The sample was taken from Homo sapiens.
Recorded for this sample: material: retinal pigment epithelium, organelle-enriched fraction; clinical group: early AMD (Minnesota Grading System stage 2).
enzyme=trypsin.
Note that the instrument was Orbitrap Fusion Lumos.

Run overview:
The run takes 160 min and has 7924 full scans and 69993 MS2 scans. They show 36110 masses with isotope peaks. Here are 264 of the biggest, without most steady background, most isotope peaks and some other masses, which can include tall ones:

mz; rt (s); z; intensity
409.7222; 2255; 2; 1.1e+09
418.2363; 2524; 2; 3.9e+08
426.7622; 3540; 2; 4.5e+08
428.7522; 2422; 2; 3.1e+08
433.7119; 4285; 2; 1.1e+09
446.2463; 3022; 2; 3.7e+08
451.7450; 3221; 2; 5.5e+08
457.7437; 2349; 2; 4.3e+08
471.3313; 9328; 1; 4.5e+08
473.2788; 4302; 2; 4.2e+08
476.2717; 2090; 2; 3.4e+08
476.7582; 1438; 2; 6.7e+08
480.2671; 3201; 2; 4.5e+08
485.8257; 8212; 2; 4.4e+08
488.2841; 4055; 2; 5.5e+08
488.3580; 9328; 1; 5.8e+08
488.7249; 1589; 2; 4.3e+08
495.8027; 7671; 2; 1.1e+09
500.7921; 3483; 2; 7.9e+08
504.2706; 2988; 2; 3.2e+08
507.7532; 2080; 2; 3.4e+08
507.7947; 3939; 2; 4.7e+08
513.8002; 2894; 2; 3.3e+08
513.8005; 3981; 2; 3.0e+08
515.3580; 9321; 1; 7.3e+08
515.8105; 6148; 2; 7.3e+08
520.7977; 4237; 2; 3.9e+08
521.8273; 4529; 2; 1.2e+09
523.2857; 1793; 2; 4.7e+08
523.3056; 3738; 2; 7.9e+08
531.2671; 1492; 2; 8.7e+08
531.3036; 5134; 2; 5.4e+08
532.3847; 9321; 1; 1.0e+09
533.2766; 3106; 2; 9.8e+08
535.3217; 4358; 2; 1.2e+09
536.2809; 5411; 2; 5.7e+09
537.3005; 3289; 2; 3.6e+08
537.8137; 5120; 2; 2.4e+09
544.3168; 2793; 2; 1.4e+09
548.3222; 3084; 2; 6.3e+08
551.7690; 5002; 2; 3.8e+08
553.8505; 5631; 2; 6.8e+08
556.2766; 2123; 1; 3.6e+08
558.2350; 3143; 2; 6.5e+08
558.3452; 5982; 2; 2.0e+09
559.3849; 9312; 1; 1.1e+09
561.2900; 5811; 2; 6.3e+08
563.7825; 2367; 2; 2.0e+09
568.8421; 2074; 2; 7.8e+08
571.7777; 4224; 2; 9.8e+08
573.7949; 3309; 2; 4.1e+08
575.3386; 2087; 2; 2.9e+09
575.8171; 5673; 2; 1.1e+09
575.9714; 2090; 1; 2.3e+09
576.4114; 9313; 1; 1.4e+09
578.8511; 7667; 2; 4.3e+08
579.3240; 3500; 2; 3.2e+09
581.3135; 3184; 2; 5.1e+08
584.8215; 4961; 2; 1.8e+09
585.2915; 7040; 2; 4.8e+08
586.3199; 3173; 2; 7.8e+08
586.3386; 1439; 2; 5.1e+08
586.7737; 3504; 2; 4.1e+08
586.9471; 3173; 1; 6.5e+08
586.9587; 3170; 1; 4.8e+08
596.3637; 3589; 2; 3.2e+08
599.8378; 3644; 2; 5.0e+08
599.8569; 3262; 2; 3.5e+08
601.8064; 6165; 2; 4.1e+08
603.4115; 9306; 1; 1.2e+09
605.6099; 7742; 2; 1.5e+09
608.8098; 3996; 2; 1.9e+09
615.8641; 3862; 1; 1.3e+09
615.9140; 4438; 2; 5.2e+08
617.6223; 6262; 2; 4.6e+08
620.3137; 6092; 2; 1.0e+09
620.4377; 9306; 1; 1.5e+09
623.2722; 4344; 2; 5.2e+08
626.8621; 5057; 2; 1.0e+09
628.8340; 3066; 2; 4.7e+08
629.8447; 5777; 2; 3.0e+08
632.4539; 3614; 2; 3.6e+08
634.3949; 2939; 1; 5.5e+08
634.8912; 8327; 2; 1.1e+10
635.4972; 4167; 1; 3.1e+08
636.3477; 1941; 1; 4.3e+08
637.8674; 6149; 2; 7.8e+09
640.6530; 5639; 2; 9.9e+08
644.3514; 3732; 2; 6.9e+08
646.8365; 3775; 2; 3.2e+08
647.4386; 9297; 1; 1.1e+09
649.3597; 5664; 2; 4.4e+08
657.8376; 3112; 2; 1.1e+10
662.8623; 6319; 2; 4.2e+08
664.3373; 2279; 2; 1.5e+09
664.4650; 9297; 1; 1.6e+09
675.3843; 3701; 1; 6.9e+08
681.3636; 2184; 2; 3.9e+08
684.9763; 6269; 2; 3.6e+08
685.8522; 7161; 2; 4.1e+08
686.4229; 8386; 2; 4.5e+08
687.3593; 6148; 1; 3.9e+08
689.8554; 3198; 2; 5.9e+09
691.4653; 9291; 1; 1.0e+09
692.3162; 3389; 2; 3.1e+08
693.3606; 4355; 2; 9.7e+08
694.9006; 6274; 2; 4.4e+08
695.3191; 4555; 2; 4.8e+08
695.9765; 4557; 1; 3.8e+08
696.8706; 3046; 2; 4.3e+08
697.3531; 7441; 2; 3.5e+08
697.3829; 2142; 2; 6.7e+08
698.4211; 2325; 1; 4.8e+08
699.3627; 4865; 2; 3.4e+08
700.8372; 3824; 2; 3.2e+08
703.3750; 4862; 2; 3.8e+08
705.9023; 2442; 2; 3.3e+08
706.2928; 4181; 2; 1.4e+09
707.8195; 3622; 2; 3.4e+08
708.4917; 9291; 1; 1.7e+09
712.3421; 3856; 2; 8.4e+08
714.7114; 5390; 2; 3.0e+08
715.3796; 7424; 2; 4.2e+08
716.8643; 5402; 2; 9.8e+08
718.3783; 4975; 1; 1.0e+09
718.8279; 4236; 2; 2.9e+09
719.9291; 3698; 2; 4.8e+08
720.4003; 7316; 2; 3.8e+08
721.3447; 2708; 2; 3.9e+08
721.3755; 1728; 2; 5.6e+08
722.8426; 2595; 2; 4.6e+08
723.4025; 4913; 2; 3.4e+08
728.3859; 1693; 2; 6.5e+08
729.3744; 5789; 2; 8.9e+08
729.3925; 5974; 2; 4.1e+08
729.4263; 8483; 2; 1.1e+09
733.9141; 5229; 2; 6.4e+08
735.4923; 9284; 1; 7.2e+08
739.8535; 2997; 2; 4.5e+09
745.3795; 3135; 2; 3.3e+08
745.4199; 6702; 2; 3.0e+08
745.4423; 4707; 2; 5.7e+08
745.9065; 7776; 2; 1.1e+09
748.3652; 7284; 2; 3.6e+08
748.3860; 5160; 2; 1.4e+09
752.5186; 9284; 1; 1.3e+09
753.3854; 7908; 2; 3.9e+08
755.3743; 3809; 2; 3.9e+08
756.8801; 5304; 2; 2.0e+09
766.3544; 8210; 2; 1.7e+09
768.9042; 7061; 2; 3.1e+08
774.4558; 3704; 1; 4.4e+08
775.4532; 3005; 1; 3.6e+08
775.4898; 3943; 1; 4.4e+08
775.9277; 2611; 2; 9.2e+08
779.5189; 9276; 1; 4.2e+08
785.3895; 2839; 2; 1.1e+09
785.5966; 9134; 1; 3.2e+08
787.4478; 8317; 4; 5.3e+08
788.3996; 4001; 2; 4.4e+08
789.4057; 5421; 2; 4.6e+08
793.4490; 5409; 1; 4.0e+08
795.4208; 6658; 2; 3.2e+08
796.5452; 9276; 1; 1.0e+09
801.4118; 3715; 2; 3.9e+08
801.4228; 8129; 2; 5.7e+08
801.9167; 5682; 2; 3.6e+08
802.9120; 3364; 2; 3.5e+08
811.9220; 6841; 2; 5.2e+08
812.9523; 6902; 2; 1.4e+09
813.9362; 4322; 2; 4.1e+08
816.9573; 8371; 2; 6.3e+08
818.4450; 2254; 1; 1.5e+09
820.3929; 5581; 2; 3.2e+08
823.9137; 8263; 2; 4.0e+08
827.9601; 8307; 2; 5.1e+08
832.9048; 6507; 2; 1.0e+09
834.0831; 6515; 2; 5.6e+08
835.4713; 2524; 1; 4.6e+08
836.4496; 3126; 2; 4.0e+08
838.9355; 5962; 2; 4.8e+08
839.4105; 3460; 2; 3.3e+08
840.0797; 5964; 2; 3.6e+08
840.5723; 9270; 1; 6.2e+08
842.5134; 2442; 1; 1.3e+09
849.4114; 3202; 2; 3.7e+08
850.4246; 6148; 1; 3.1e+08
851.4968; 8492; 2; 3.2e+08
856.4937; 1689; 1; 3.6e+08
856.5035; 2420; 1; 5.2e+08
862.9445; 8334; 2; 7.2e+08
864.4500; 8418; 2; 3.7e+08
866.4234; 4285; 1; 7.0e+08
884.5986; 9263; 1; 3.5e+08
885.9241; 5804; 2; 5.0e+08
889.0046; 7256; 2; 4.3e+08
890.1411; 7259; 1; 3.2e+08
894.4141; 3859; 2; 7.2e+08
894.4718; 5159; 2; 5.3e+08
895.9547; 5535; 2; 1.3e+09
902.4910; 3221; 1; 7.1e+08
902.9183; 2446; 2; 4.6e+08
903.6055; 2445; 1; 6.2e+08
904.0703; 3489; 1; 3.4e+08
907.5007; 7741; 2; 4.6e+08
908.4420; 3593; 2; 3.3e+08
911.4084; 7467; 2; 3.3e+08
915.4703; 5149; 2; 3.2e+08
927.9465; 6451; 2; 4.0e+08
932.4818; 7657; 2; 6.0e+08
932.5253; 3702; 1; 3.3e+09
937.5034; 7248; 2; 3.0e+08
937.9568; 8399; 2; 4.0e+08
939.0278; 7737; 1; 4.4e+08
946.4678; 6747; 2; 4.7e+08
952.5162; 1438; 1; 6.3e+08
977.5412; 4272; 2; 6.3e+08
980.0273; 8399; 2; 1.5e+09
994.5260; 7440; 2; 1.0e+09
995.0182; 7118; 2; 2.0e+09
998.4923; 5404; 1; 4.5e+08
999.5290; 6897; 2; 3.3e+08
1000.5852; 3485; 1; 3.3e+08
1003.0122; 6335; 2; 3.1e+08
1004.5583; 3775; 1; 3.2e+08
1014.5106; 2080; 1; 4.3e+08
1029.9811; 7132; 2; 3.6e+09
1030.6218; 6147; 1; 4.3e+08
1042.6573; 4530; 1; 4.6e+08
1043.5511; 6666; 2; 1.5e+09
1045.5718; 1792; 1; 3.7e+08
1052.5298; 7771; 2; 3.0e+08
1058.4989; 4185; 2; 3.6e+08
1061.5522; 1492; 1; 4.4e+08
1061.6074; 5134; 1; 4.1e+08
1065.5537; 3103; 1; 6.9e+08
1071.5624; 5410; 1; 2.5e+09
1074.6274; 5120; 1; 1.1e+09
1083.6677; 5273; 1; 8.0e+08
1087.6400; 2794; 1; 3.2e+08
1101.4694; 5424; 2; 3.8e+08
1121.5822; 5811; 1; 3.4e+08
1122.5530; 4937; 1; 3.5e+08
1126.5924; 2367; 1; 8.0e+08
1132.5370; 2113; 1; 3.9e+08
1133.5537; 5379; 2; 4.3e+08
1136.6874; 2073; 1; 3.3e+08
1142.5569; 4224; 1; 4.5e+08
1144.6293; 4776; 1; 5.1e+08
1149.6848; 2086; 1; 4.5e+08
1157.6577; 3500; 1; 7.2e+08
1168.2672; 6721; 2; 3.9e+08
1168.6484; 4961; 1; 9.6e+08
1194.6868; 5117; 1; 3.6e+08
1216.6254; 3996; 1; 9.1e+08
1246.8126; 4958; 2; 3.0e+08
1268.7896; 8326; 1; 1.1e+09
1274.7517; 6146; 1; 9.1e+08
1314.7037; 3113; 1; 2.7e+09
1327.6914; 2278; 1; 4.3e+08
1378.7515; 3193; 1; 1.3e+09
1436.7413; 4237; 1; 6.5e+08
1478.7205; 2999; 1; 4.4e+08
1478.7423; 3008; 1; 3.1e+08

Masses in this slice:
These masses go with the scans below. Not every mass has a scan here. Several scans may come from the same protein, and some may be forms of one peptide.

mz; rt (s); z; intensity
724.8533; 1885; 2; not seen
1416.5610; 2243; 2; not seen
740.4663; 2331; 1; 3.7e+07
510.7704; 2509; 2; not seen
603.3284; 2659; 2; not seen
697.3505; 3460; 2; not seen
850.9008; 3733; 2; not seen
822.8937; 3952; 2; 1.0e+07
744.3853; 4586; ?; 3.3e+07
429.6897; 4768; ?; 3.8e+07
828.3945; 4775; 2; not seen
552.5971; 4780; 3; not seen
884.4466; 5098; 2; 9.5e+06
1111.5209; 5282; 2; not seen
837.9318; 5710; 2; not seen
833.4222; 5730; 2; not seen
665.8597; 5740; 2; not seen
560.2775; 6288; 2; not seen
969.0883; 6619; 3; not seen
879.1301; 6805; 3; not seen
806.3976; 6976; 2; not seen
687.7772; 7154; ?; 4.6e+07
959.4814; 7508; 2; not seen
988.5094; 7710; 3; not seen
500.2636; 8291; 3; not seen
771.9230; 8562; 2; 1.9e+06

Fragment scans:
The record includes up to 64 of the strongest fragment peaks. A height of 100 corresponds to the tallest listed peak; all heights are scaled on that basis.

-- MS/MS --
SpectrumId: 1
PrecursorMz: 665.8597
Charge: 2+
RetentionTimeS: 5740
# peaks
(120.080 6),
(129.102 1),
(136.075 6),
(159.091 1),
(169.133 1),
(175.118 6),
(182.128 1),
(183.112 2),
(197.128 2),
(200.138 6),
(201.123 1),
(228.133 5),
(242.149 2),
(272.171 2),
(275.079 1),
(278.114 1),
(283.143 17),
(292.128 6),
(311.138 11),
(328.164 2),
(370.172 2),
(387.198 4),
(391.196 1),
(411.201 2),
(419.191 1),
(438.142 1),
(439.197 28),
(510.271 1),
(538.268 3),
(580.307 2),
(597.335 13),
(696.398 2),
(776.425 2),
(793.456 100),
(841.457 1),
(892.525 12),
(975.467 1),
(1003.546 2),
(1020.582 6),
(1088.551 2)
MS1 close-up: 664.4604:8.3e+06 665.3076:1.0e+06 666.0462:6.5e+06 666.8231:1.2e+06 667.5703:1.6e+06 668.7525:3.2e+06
Candidates: {"FYQVPVPLPDR": "very high"}
Source protein: Small ribosomal subunit protein uS7m (MRPS7, Q9Y2R9)
What each peak is:
y1 175.118
y3 387.198
y5 597.335
y6 696.398
y7 793.456
y8 892.525
y9 1020.582
b2 311.138
b3 439.197
b4 538.268
y3-NH3 370.172
y5-NH3 580.307
y7-NH3 776.425
a2 283.143
a3 411.201
a4 510.271
int(VP-CO) 169.133
int(VP) 197.128
int(QV-CO) 200.138
int(QV) 228.133
int(YQ) 292.128
int(YQV) 391.196
imm(F) 120.080
imm(Y) 136.075

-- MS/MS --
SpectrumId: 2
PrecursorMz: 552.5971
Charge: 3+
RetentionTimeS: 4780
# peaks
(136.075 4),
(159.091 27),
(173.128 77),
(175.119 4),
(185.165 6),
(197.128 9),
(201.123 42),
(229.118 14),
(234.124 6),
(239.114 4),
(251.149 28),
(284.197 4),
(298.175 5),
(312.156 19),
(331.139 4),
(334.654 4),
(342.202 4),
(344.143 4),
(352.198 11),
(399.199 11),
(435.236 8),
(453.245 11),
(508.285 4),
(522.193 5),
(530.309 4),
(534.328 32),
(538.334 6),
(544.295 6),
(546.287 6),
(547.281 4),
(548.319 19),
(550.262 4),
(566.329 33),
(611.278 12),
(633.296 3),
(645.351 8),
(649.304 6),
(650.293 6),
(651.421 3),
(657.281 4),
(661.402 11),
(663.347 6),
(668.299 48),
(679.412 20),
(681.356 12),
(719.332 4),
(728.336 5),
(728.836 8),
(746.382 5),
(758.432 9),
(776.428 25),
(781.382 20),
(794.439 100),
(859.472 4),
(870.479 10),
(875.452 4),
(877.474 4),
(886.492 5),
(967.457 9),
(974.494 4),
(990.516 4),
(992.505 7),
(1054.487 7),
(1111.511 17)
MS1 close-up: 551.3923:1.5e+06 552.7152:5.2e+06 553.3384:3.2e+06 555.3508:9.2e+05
Candidates: {"SLGTWGSWIGPDHDK": "very high"}
Source protein: Glucosidase 2 subunit beta (PRKCSH, P14314)
What each peak is:
y3 399.199
y5 611.278
y6 668.299
y6 2+ 334.654
y7 781.382
y8 967.457
y9 1054.487
y10 1111.511
y11 2+ 649.304
y13 2+ 728.336
b2 201.123
y6-H2O 650.293
y13-H2O 2+ 719.332
a2 173.128
int(WGS) 331.139
imm(W) 159.091
y13 2+ 13C 728.836

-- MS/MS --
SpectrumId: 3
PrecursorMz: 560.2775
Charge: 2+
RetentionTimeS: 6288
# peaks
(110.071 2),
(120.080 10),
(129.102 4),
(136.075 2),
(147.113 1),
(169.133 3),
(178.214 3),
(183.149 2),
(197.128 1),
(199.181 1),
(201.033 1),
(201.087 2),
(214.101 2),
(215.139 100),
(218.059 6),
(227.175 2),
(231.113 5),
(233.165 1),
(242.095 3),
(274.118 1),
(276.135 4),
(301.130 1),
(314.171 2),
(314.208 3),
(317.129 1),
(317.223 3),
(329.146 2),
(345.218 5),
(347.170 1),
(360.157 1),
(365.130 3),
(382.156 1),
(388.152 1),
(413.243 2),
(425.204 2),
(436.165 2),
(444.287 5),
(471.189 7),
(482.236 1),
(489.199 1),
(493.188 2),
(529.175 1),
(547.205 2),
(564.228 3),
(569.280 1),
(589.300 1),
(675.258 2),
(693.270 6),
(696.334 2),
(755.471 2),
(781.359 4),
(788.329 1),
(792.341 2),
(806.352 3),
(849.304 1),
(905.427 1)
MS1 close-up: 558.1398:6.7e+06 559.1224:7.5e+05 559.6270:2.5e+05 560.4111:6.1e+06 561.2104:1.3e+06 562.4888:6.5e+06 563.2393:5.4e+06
Candidates: {"GC(+57.02)FQAEIVPV": "very high"}
Source protein: 3-ketoacyl-CoA thiolase, peroxisomal (ACAA1, P09110)
What each peak is:
y2 215.139
y3 314.208
b2 218.059
b3 365.130
b4 493.188
b5 564.228
b6 693.270
b7 806.352
b8 905.427
y2-H2O 197.128
b5-NH3 547.205
b6-H2O 675.258
b7-H2O 788.329
int(AE) 201.087
int(FQ) 276.135
int(AEI) 314.171
int(QAE) 329.146
int(FQA) 347.170
int(AEIV) 413.243
int(C(+57.02)FQ) 436.165
imm(F) 120.080

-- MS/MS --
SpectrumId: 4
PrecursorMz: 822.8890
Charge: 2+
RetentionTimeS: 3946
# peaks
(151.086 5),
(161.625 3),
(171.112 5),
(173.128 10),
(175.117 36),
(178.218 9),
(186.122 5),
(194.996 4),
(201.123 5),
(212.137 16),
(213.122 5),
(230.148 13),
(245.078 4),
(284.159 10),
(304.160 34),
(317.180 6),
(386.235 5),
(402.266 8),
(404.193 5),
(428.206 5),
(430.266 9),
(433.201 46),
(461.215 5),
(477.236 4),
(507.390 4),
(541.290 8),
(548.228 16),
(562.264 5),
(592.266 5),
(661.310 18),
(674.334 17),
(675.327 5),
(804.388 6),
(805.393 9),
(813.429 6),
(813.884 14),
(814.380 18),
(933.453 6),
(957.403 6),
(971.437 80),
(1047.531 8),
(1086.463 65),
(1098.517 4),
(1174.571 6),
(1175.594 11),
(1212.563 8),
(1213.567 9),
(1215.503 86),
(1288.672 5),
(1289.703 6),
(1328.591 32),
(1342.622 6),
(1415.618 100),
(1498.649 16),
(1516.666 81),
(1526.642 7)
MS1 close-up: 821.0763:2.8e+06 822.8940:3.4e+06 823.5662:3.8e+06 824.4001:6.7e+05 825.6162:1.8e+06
Candidates: {"KTSLEDFYLDEER": "very high"}
Source protein: Pigment epithelium-derived factor (SERPINF1, P36955)
What each peak is:
y1 175.117
y2 304.160
y3 433.201
y4 548.228
y5 661.310
y7 971.437
y8 1086.463
y9 1215.503
y10 1328.591
y11 1415.618
y12 1516.666
b2 230.148
b3 317.180
b4 430.266
b6 674.334
b10 1212.563
y12-H2O 1498.649
b2-H2O 212.137
b2-NH3 213.122
b5-H2O 541.290
a4 402.266
precursor-H2O 2+ 813.884
precursor-NH3 2+ 814.380
int(SL-CO) 173.128
int(SL) 201.123
b10 13C 1213.567

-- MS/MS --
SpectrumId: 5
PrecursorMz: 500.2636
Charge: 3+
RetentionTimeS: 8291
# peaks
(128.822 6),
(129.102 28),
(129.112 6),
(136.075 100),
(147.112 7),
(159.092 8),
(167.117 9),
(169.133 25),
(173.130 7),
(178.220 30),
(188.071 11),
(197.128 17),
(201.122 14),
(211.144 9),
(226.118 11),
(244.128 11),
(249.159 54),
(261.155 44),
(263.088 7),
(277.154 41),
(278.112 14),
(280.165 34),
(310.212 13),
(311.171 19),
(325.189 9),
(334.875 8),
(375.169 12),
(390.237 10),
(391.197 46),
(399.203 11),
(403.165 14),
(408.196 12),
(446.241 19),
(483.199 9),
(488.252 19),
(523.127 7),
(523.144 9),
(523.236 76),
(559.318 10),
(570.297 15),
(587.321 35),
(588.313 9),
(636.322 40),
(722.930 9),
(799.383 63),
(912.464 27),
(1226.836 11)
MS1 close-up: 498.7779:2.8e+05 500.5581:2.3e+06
Candidates: {"IYNPVIYIMMNK": "very high"}
Source protein: Rhodopsin (RHO, P08100)
What each peak is:
y1 147.112
y2 261.155
y4 523.236
y5 636.322
y6 799.383
y7 912.464
b2 277.154
b3 391.197
b4 488.252
b5 587.321
y1-H2O 129.102
y2-NH3 244.128
y3-NH3 375.169
b5-NH3 570.297
a2 249.159
int(PV-CO) 169.133
int(PV) 197.128
int(MM) 263.088
int(YN) 278.112
int(PVI) 310.212
int(NPV) 311.171
int(IYI) 390.237
int(YIM) 408.196
imm(Y) 136.075

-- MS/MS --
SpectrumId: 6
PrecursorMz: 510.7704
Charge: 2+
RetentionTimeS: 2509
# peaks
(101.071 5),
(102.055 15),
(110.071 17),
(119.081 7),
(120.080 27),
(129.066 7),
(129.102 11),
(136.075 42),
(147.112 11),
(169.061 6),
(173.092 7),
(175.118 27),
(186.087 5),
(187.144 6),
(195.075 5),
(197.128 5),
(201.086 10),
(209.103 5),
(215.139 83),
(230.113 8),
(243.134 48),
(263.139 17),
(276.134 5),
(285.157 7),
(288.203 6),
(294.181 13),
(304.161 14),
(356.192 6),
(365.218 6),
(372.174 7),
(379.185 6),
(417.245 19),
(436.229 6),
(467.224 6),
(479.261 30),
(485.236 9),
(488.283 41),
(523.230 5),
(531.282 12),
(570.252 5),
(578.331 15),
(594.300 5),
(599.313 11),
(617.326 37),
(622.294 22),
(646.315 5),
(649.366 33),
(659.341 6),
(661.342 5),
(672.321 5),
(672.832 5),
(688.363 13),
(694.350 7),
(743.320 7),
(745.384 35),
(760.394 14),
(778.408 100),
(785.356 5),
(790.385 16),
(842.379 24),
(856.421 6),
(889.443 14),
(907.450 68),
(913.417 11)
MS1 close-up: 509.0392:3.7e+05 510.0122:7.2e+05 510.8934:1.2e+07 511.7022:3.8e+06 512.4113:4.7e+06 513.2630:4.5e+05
Candidates: {"IEEAVNAFK": "very high"}
Source protein: Aspartyl/asparaginyl beta-hydroxylase (ASPH, Q12797)
What each peak is:
y1 147.112
y2 294.181
y3 365.218
y4 479.261
y5 578.331
y6 649.366
y7 778.408
y8 907.450
b2 243.134
b3 372.174
y1-H2O 129.102
y7-H2O 760.394
y8-H2O 889.443
b8-H2O 856.421
a2 215.139
int(EA-CO) 173.092
int(NA) 186.087
int(EA) 201.086
int(AVN) 285.157
int(AVNA) 356.192
imm(E) 102.055
imm(F) 120.080

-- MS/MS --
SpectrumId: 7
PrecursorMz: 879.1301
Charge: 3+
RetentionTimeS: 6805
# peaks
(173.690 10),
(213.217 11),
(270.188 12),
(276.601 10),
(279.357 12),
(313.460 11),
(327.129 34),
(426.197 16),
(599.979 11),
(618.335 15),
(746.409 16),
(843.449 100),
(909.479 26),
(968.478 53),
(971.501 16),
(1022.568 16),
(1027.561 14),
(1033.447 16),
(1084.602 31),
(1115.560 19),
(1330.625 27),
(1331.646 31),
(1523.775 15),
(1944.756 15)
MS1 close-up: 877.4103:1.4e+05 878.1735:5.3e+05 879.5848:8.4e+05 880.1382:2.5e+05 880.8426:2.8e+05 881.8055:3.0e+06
Candidates: {"LRPEQLGDIC(+57.02)VGNVLQPGAGAIMAR": "high"}
Source protein: 3-ketoacyl-CoA thiolase, peroxisomal (ACAA1, P09110)
What each peak is:
y6 618.335
y8 746.409
y9 843.449
y10 971.501
y11 1084.602
b2 270.188
b8 909.479
b9 1022.568

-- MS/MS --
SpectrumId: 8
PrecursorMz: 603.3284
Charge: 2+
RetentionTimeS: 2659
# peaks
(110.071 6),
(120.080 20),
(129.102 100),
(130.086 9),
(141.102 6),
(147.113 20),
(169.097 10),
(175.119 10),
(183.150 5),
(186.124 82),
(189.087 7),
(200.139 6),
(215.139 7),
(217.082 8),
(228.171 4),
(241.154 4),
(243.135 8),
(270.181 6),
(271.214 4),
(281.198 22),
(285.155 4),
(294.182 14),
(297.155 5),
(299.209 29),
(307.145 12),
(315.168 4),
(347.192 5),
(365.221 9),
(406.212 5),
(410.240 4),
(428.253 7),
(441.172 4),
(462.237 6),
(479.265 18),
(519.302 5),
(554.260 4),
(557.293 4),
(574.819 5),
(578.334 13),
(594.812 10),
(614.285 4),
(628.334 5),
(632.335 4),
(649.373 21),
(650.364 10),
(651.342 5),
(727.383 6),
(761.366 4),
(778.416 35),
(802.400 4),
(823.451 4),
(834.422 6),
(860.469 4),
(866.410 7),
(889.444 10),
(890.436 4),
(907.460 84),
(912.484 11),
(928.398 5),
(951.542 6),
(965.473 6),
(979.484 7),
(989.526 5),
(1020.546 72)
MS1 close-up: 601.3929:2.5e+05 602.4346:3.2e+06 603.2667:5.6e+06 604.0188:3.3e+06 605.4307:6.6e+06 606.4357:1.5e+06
Compared with scan 6, the neutral mass is about 185.12 Da heavier. Shared peaks include that scan's y1, y2, y3, y4, y5, y6, y7 and y8. Moved by the same mass: scan 6's b2 to 428.253 (b4 here), b3 to 557.293 (b5 here).
Candidates: {"GKIEEAVNAFK": "very high"}
Source protein: Aspartyl/asparaginyl beta-hydroxylase (ASPH, Q12797)
What each peak is:
y1 147.113
y2 294.182
y3 365.221
y4 479.265
y5 578.334
y6 649.373
y7 778.416
y8 907.460
y9 1020.546
y10 2+ 574.819
b2 186.124
b3 299.209
b4 428.253
b5 557.293
b6 628.334
b9 912.484
y1-H2O 129.102
y1-NH3 130.086
y4-NH3 462.237
y6-NH3 632.335
y8-H2O 889.444
y8-NH3 890.436
b2-NH3 169.097
b3-H2O 281.198
b4-H2O 410.240
a3 271.214
precursor-NH3 2+ 594.812
int(IE-CO) 215.139
int(IE) 243.135
int(AVN) 285.155
imm(F) 120.080
Further peaks fit a co-eluting peptide: SSEHINEGETAMLVC(+57.02)K [z=3] - y2 307.145, y3 406.212, b4 441.172, y4 519.302, b5 554.260

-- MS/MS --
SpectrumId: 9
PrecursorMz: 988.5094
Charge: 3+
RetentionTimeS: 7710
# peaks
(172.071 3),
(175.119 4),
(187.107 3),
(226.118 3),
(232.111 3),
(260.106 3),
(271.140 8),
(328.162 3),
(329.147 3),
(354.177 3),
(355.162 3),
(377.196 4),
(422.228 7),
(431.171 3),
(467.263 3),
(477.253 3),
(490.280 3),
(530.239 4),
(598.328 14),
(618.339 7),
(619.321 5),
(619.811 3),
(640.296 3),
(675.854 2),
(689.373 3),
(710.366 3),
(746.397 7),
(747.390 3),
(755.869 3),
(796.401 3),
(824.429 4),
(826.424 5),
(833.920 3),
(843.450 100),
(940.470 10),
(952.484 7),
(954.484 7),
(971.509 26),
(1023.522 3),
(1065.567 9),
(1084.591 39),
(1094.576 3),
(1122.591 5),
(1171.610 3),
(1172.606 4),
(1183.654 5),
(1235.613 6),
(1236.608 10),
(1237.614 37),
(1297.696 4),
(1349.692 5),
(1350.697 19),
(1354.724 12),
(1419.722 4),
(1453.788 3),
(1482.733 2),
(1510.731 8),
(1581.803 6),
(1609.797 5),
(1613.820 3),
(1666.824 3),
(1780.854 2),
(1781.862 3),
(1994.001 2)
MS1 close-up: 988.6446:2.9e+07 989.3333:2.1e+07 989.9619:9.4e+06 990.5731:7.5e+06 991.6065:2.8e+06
Compared with scan 7, the neutral mass is about 328.14 Da heavier. The peaks in common include that scan's y6, y8, y9, y10 and y11. Shifted by that mass: that scan's b2 to 598.328 (b5 here), b8 to 1237.614 (b11 here), b9 to 1350.697 (b12 here).
Candidates: {"DVNLRPEQLGDIC(+57.02)VGNVLQPGAGAIMAR": "very high"}
Source protein: 3-ketoacyl-CoA thiolase, peroxisomal (ACAA1, P09110)
What each peak is:
y1 175.119
y3 377.196
y4 490.280
y6 618.339
y7 689.373
y8 746.397
y9 843.450
y9 2+ 422.228
y10 971.509
y11 1084.591
y12 1183.654
y13 1297.696
y14 1354.724
y15 1453.788
y16 1613.820
b3 329.147
b5 598.328
b7 824.429
b8 952.484
b9 1065.567
b10 1122.591
b11 1237.614
b12 1350.697
b12 2+ 675.854
b13 1510.731
b13 2+ 755.869
b14 1609.797
b15 1666.824
b15 2+ 833.920
b16 1780.854
b17 2+ 940.470
y9-NH3 826.424
y10-NH3 954.484
b14-H2O 2+ 796.401
a2 187.107
a13 1482.733
a14 1581.803
int(GN) 172.071
int(QP) 226.118
int(C(+57.02)V-CO) 232.111
int(C(+57.02)V) 260.106
int(VGN) 271.140
int(QPGA) 354.177
int(PEQ) 355.162
int(C(+57.02)VGN) 431.171
int(PGAGAI) 467.263
int(PEQLGD) 640.296
b16 13C 1781.862

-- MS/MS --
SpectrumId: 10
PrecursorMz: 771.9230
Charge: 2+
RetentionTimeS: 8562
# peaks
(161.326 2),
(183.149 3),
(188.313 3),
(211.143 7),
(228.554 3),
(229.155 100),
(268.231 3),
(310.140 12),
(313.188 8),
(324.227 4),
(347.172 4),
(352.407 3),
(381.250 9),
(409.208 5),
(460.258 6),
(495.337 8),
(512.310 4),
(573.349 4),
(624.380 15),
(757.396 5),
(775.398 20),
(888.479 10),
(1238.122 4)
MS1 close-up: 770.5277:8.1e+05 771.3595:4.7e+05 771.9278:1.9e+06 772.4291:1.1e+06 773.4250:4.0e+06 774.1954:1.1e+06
Candidates: {"IAQFLSDIPETVPL": "high"}
Source protein: 3-ketoacyl-CoA thiolase, peroxisomal (ACAA1, P09110)
What each peak is:
y2 229.155
b3 313.188
b4 460.258
b5 573.349
b7 775.398
b8 888.479
y2-H2O 211.143
b7-H2O 757.396
int(AQF) 347.172

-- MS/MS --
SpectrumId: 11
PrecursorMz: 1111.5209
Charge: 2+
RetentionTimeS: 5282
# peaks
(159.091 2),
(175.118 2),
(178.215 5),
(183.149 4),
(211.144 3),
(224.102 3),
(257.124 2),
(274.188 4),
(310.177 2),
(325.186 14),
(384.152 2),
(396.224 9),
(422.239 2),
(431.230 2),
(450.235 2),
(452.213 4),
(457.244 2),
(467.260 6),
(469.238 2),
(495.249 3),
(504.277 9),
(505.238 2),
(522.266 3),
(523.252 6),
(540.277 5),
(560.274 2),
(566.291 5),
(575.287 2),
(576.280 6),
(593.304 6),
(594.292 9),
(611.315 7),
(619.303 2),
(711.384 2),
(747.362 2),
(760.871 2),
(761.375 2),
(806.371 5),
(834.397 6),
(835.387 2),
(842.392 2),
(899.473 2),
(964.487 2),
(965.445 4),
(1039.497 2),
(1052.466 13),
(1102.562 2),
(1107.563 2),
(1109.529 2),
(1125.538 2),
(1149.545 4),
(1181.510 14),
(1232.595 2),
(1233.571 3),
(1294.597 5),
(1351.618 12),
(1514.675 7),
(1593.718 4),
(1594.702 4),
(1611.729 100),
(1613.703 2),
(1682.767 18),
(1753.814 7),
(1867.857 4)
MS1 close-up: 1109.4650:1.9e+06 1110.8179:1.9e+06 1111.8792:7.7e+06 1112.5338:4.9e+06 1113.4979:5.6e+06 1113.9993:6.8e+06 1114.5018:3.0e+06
Candidates: {"GSPLNAAPYGIESMSQDTEVR": "very high"}
Source protein: Tyrosine-protein phosphatase non-receptor type 1 (PTPN1, P18031)
What each peak is:
y1 175.118
y2 274.188
y4 504.277
y5 619.303
y6 747.362
y7 834.397
y8 965.445
y9 1052.466
y10 1181.510
y11 1294.597
y12 1351.618
y13 1514.675
y14 1611.729
y14 2+ 806.371
y15 1682.767
y16 1753.814
y17 1867.857
y19 2+ 1039.497
b5 469.238
b6 540.277
b7 611.315
y14-H2O 1593.718
y14-NH3 1594.702
b3-H2O 224.102
b5-NH3 452.213
b6-H2O 522.266
b6-NH3 523.252
b7-H2O 593.304
b7-NH3 594.292
int(PL-CO) 183.149
int(PL) 211.144
int(NAA) 257.124
int(PLN) 325.186
int(PLNA) 396.224
int(PYGI) 431.230
int(PLNAA) 467.260
int(PYGIE) 560.274

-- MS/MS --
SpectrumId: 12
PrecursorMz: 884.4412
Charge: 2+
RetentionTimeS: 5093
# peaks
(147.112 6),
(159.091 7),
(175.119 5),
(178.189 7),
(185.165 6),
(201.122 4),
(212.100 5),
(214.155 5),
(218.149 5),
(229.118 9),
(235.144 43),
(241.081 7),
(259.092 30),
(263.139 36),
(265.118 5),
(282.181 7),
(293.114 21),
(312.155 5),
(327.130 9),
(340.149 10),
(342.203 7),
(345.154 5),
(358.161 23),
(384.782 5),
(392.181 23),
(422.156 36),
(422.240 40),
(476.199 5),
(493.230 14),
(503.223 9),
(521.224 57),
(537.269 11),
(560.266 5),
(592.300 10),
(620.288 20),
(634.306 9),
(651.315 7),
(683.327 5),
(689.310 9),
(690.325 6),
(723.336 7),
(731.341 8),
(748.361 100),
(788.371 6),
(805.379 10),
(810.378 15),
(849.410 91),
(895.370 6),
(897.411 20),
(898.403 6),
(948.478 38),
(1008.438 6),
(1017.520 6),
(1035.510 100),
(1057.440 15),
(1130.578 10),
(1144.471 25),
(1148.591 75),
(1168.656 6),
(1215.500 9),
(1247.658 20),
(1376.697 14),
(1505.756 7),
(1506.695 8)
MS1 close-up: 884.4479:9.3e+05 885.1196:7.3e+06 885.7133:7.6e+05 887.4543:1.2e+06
Candidates: {"VYEEVLSVTPNDGFAK": "very high"}
Source protein: Aspartyl/asparaginyl beta-hydroxylase (ASPH, Q12797)
What each peak is:
y1 147.112
y2 218.149
y4 422.240
y5 537.269
y6 651.315
y7 748.361
y8 849.410
y9 948.478
y10 1035.510
y11 1148.591
y12 1247.658
y13 1376.697
y14 1505.756
b2 263.139
b3 392.181
b4 521.224
b5 620.288
y2-NH3 201.122
y7-NH3 731.341
y11-H2O 1130.578
a2 235.144
a4 493.230
a5 592.300
int(EV) 229.118
int(EE-H2O) 241.081
int(EE) 259.092
int(YE-CO) 265.118
int(YE) 293.114
int(PND) 327.130
int(EEV-H2O) 340.149
int(EVL) 342.203
int(EEV) 358.161
int(YEE) 422.156
Further peaks fit a co-eluting peptide: FGGTIC(+57.02)SGDIWDQASC(+57.02)SSSTTC(+57.02)VR [z=3] - y1 175.119, y7 810.378, y8 897.411, b10 1008.438, y9 1057.440, y10 1144.471, y11 1215.500

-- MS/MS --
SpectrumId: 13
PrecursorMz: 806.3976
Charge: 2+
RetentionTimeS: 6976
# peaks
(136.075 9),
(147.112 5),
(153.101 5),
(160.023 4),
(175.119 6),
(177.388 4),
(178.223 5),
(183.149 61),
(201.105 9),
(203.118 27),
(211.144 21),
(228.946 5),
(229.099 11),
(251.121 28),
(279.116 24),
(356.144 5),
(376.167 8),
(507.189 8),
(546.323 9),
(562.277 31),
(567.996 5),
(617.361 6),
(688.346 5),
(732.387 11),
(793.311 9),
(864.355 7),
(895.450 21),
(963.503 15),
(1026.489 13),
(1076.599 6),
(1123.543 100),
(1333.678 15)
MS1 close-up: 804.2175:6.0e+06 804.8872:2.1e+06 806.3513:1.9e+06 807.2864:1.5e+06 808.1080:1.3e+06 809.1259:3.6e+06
Candidates: {"FMPIPMYDASQALK": "very high"}
Source protein: F-actin-uncapping protein LRRC16A (CARMIL1, Q5VZK9)
What each peak is:
y1 147.112
y5 546.323
y6 617.361
y7 732.387
y8 895.450
y9 1026.489
y10 1123.543
y10 2+ 562.277
y12 1333.678
b2 279.116
b3 376.167
a2 251.121
int(PI-CO) 183.149
int(MP-CO) 201.105
int(PI) 211.144
int(MP) 229.099
int(PMYD) 507.189
imm(Y) 136.075

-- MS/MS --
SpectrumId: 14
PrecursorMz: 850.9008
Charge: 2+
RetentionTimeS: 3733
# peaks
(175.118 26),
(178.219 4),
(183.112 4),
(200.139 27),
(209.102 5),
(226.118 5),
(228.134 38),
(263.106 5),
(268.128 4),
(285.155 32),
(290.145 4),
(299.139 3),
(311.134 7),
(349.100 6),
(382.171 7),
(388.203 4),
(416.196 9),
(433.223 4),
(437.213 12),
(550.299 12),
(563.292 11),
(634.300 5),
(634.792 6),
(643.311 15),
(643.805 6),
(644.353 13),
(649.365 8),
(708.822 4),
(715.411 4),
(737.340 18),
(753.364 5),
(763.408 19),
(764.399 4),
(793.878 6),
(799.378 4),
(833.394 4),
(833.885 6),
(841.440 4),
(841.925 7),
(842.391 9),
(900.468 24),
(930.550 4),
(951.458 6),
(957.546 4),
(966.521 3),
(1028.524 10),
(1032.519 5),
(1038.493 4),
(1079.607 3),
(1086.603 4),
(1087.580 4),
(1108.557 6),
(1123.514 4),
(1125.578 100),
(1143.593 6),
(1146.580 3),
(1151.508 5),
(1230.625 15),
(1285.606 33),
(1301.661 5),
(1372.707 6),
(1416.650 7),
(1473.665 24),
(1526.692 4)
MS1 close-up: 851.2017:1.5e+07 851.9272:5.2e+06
Candidates: {"NLGMC(+57.02)PQHNVLFDR": "very high"}
Source protein: ATP-binding cassette sub-family A member 2 (ABCA2, Q9BZC7)
What each peak is:
y1 175.118
y2 290.145
y3 437.213
y4 550.299
y5 649.365
y6 763.408
y7 900.468
y8 1028.524
y9 1125.578
y9 2+ 563.292
y10 1285.606
y10 2+ 643.311
y11 1416.650
y11 2+ 708.822
y12 1473.665
y12 2+ 737.340
y13 2+ 793.878
b2 228.134
b3 285.155
b4 416.196
b10 1151.508
b13 1526.692
y9-NH3 1108.557
y10-H2O 2+ 634.300
y10-NH3 2+ 634.792
b3-NH3 268.128
a2 200.139
a4 388.203
a10 1123.514
precursor-NH3 2+ 842.391
int(PQ) 226.118
int(GMC(+57.02)) 349.100

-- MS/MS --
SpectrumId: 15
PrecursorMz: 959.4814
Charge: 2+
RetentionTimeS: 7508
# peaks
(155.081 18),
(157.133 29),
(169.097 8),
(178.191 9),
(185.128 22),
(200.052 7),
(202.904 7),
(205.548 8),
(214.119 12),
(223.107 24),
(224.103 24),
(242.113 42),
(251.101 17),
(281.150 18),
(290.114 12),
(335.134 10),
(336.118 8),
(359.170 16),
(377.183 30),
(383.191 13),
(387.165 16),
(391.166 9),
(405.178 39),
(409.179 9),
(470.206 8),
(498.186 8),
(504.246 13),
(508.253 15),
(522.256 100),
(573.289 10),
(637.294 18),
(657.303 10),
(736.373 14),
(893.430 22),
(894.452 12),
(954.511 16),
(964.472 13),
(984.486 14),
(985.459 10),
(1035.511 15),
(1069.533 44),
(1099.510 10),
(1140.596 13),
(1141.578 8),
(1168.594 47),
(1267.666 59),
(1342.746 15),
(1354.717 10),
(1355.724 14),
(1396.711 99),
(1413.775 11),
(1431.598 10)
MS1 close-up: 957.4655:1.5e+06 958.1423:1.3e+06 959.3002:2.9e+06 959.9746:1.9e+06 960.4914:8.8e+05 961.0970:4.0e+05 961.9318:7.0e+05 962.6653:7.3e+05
Candidates: {"AIIDTFVGHDVVEPGSYV": "high"}
Source protein: ATP-binding cassette sub-family A member 2 (ABCA2, Q9BZC7)
What each peak is:
y2 281.150
y5 522.256
y9 964.472
b2 185.128
b9 954.511
b10 1069.533
b11 1168.594
b12 1267.666
b13 1396.711
y5-H2O 504.246
a2 157.133
int(PG) 155.081
int(SY-CO) 223.107
int(PGS-H2O) 224.103
int(PGS) 242.113
int(SY) 251.101
int(VEPG) 383.191
int(PGSY) 405.178

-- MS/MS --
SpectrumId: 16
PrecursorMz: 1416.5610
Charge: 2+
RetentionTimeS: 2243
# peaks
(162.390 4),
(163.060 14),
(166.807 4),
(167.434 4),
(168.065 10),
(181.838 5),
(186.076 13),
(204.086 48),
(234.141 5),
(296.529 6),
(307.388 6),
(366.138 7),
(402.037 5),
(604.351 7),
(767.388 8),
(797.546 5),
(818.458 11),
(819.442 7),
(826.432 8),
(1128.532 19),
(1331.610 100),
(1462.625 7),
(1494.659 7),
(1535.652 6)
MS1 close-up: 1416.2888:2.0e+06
Candidates: {"GN(+1702.58)MSSLGFTSK selected as M+1": "high"}
Source protein: ATP-binding cassette sub-family A member 2 (ABCA2, Q9BZC7)
What each peak is:
y2 234.141
y8 826.432
oxonium HexNAc-2H2O 168.065
oxonium HexNAc-H2O 186.076
oxonium HexNAc 204.086
oxonium HexHexNAc 366.138
Y0 1128.532
Y1 1331.610

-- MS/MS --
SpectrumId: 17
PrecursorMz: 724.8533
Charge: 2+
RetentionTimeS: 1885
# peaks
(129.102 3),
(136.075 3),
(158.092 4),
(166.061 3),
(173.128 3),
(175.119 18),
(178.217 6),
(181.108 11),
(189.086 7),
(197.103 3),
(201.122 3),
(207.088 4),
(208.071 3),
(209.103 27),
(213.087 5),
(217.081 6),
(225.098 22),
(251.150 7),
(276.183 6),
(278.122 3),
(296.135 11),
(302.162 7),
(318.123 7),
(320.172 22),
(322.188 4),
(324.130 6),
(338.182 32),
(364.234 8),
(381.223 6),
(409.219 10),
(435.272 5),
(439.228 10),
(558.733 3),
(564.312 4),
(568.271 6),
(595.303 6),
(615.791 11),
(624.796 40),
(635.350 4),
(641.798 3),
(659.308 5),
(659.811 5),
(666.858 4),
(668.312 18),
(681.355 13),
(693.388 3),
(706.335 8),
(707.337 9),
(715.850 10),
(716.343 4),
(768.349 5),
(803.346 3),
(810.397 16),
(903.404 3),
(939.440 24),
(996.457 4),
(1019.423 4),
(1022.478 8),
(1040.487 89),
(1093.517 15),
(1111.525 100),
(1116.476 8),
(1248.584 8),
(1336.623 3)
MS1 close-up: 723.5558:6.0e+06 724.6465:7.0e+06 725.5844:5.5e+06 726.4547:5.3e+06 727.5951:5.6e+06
Candidates: {"ISHATEELETYR": "very high"}
Source protein: Melanoma inhibitory activity protein 2 (MIA2, Q96PC5) (or a close relative)
What each peak is:
y1 175.119
y3 439.228
y4 568.271
y5 681.355
y6 810.397
y7 939.440
y8 1040.487
y10 1248.584
y10 2+ 624.796
y11 2+ 668.312
b2 201.122
b3 338.182
b4 409.219
b7 768.349
b10 1111.525
y1-NH3 158.092
y8-H2O 1022.478
y10-H2O 2+ 615.791
y11-H2O 2+ 659.308
b3-H2O 320.172
b10-H2O 1093.517
a2 173.128
a4 381.223
precursor-H2O 2+ 715.850
precursor-NH3 2+ 716.343
int(HA-CO) 181.108
int(SH-CO) 197.103
int(SH-H2O) 207.088
int(HA) 209.103
int(SH) 225.098
int(SHA-H2O) 278.122
int(SHA) 296.135
imm(Y) 136.075
y11-H2O 2+ 13C 659.811

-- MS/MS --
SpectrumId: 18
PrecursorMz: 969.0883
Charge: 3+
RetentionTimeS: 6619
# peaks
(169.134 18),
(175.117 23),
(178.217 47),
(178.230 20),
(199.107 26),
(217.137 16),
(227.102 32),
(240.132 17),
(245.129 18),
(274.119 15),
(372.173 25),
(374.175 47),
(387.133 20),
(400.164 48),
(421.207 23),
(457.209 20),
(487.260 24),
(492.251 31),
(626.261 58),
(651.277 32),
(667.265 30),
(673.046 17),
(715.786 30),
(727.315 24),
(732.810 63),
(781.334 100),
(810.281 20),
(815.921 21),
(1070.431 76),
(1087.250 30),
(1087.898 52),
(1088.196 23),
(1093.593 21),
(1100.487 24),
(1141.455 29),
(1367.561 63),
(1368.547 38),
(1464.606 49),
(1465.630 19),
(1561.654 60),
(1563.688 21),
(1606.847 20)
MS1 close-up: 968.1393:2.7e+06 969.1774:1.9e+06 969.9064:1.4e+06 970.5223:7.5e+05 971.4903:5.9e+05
Candidates: {"LMELMTPAAC(+57.02)PEPPPEAPTEDDHDEL": "high"}
Source protein: Glucosidase 2 subunit beta (PRKCSH, P14314)
What each peak is:
y9 1070.431
y10 1141.455
y12 1367.561
y13 1464.606
y13 2+ 732.810
y14 1561.654
y14 2+ 781.334
b2 245.129
b3 374.175
b4 487.260
b10-H2O 1100.487
a2 217.137
int(TP) 199.107
int(PE) 227.102
int(PAA) 240.132
int(C(+57.02)PE) 387.133
int(PAAC(+57.02)) 400.164
int(PEPP) 421.207
int(PAAC(+57.02)PE) 626.261

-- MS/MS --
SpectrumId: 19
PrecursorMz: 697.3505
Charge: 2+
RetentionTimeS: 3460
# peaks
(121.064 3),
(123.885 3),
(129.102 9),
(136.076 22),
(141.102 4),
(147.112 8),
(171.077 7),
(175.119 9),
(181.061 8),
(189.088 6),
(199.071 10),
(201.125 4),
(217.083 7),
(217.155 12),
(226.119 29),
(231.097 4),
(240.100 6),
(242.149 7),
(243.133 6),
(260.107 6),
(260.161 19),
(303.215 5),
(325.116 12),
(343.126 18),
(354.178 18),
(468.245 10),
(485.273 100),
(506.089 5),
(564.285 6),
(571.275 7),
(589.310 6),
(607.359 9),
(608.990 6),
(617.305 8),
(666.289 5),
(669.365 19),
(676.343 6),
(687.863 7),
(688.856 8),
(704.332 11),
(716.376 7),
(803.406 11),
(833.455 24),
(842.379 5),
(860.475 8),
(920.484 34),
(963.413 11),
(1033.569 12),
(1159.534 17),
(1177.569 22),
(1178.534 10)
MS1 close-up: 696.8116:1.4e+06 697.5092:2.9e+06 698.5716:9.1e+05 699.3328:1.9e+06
Candidates: {"ESGSLSPEHGPVVV": "high"}
Source protein: Tyrosine-protein phosphatase non-receptor type 1 (PTPN1, P18031)
What each peak is:
y2 217.155
y6 607.359
y8 833.455
y9 920.484
y10 1033.569
y12 2+ 589.310
b2 217.083
b2-H2O 199.071
b4-H2O 343.126
b10-H2O 963.413
b12-H2O 1159.534
a2 189.088
int(PEHGPV) 617.305

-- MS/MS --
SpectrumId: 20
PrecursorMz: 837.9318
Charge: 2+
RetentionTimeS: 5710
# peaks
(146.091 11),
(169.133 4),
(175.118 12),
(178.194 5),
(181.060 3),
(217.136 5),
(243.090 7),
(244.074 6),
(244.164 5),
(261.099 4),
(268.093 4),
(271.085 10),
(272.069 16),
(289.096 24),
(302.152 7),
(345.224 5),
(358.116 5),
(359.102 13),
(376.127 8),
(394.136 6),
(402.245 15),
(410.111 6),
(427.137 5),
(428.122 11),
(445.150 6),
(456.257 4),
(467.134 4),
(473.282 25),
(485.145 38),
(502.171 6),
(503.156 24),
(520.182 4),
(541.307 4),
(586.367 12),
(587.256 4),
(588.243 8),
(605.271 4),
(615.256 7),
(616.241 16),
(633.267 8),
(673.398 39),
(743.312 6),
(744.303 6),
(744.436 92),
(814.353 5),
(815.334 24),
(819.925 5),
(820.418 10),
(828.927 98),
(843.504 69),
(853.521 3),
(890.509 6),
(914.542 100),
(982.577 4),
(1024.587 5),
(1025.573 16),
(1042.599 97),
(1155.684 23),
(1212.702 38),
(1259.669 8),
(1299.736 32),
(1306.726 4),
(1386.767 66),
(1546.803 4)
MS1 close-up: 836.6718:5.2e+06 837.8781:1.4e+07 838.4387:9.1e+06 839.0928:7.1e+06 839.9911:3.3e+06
Candidates: {"QC(+57.02)SSGLQAVASIAGGIR": "very high"}
Source protein: 3-ketoacyl-CoA thiolase, peroxisomal (ACAA1, P09110)
What each peak is:
y1 175.118
y3 345.224
y4 402.245
y5 473.282
y6 586.367
y7 673.398
y8 744.436
y9 843.504
y10 914.542
y11 1042.599
y12 1155.684
y13 1212.702
y14 1299.736
y15 1386.767
y16 1546.803
b2 289.096
b3 376.127
b5 520.182
b6 633.267
y5-NH3 456.257
y11-H2O 1024.587
y11-NH3 1025.573
b2-H2O 271.085
b2-NH3 272.069
b3-H2O 358.116
b3-NH3 359.102
b4-H2O 445.150
b5-H2O 502.171
b5-NH3 503.156
b6-H2O 615.256
b6-NH3 616.241
b7-H2O 743.312
b7-NH3 744.303
b8-H2O 814.353
b8-NH3 815.334
a2 261.099
a6 605.271
precursor-H2O 2+ 828.927

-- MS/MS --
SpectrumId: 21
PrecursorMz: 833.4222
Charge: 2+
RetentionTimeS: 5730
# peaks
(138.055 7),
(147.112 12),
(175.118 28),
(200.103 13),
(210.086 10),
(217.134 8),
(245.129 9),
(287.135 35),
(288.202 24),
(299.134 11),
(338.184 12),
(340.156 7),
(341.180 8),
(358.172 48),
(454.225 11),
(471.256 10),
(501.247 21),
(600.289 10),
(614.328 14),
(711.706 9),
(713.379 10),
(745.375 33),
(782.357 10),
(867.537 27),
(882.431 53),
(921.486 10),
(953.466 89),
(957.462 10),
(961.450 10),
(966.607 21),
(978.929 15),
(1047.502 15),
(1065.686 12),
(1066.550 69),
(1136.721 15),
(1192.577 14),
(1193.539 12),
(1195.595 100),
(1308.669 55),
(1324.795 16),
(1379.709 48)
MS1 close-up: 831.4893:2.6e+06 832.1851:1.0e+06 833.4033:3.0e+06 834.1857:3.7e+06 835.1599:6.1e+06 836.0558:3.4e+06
Candidates: {"SAQALELAHMLYYR": "very high"}
Source protein: Transmembrane protein 143 (TMEM143, Q96AN5)
What each peak is:
y1 175.118
y2 338.184
y3 501.247
y4 614.328
y5 745.375
y6 882.431
y7 953.466
y8 1066.550
y9 1195.595
y10 1308.669
y11 1379.709
b3 287.135
b4 358.172
b5 471.256
b6 600.289
b7 713.379
b9 921.486
b4-H2O 340.156
b5-NH3 454.225
int(AQ) 200.103

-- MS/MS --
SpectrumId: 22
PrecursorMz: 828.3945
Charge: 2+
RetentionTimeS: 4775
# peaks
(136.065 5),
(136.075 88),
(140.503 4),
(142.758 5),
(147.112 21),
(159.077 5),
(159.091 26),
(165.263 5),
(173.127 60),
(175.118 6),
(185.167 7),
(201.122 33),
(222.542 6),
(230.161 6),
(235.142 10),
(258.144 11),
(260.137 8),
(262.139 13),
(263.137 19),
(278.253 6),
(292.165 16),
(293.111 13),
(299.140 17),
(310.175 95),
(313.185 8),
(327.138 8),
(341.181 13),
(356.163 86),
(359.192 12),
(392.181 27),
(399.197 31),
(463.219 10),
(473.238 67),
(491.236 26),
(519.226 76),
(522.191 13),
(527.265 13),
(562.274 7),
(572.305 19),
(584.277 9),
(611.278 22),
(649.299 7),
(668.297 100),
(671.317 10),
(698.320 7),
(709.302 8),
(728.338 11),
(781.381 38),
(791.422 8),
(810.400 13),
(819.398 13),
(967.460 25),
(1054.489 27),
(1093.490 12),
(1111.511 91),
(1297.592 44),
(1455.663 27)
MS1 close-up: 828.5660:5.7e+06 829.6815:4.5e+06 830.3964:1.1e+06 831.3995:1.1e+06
The same neutral mass as scan 2, at another charge and at about the same time. Recurring here: that scan's y5, y6, y7, y8, y9, y10, y11 2+ and y13 2+.
Candidates: {"SLGTWGSWIGPDHDK": "very high"}
Source protein: Glucosidase 2 subunit beta (PRKCSH, P14314)
What each peak is:
y1 147.112
y2 262.139
y3 399.197
y5 611.278
y6 668.297
y7 781.381
y8 967.460
y9 1054.489
y10 1111.511
y11 1297.592
y11 2+ 649.299
y13 1455.663
y13 2+ 728.338
b2 201.122
b3 258.144
b4 359.192
b4-H2O 341.181
b5-H2O 527.265
b6-H2O 584.277
b7-H2O 671.317
a2 173.127
int(GT) 159.077
imm(W) 159.091

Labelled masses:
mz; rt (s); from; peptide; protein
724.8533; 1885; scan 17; ISHATEELETYR; MIA2 (or a close relative)
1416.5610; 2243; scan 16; GN(+1702.58)MSSLGFTSK selected as M+1; ABCA2
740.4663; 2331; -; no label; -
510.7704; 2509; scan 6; IEEAVNAFK; ASPH
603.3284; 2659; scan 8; GKIEEAVNAFK; ASPH
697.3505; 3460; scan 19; ESGSLSPEHGPVVV; PTPN1
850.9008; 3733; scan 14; NLGMC(+57.02)PQHNVLFDR; ABCA2
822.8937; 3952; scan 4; KTSLEDFYLDEER; SERPINF1
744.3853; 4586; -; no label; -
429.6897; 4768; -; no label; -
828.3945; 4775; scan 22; SLGTWGSWIGPDHDK; PRKCSH
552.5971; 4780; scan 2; SLGTWGSWIGPDHDK; PRKCSH
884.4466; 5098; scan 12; VYEEVLSVTPNDGFAK; ASPH
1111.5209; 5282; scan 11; GSPLNAAPYGIESMSQDTEVR; PTPN1
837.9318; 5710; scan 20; QC(+57.02)SSGLQAVASIAGGIR; ACAA1
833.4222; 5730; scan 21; SAQALELAHMLYYR; TMEM143
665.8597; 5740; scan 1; FYQVPVPLPDR; MRPS7
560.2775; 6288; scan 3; GC(+57.02)FQAEIVPV; ACAA1
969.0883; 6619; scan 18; LMELMTPAAC(+57.02)PEPPPEAPTEDDHDEL; PRKCSH
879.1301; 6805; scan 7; LRPEQLGDIC(+57.02)VGNVLQPGAGAIMAR; ACAA1
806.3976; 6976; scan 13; FMPIPMYDASQALK; CARMIL1
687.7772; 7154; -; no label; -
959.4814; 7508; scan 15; AIIDTFVGHDVVEPGSYV; ABCA2
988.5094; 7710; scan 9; DVNLRPEQLGDIC(+57.02)VGNVLQPGAGAIMAR; ACAA1
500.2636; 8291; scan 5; IYNPVIYIMMNK; RHO
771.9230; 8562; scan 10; IAQFLSDIPETVPL; ACAA1

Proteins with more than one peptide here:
- Scans 2, 18 and 22: 2 peptides of Glucosidase 2 subunit beta (PRKCSH, P14314). These scans cover residues 445-459 and 503-528 of its 528 residues.
- Scans 3, 7, 9, 10 and 20: 5 peptides of 3-ketoacyl-CoA thiolase, peroxisomal (ACAA1, P09110). These scans cover residues 75-116, 122-138 and 217-226 of its 424 residues.
- Scans 6, 8 and 12: 3 peptides of Aspartyl/asparaginyl beta-hydroxylase (ASPH, Q12797). These scans cover residues 355-365 and 476-491 of its 758 residues.
- Scans 11 and 19: 2 peptides of Tyrosine-protein phosphatase non-receptor type 1 (PTPN1, P18031). These scans cover residues 200-213 and 351-371 of its 435 residues.
- Scans 14, 15 and 16: 3 peptides of ATP-binding cassette sub-family A member 2 (ABCA2, Q9BZC7). These scans cover residues 431-441, 669-686 and 1065-1078 of its 2435 residues.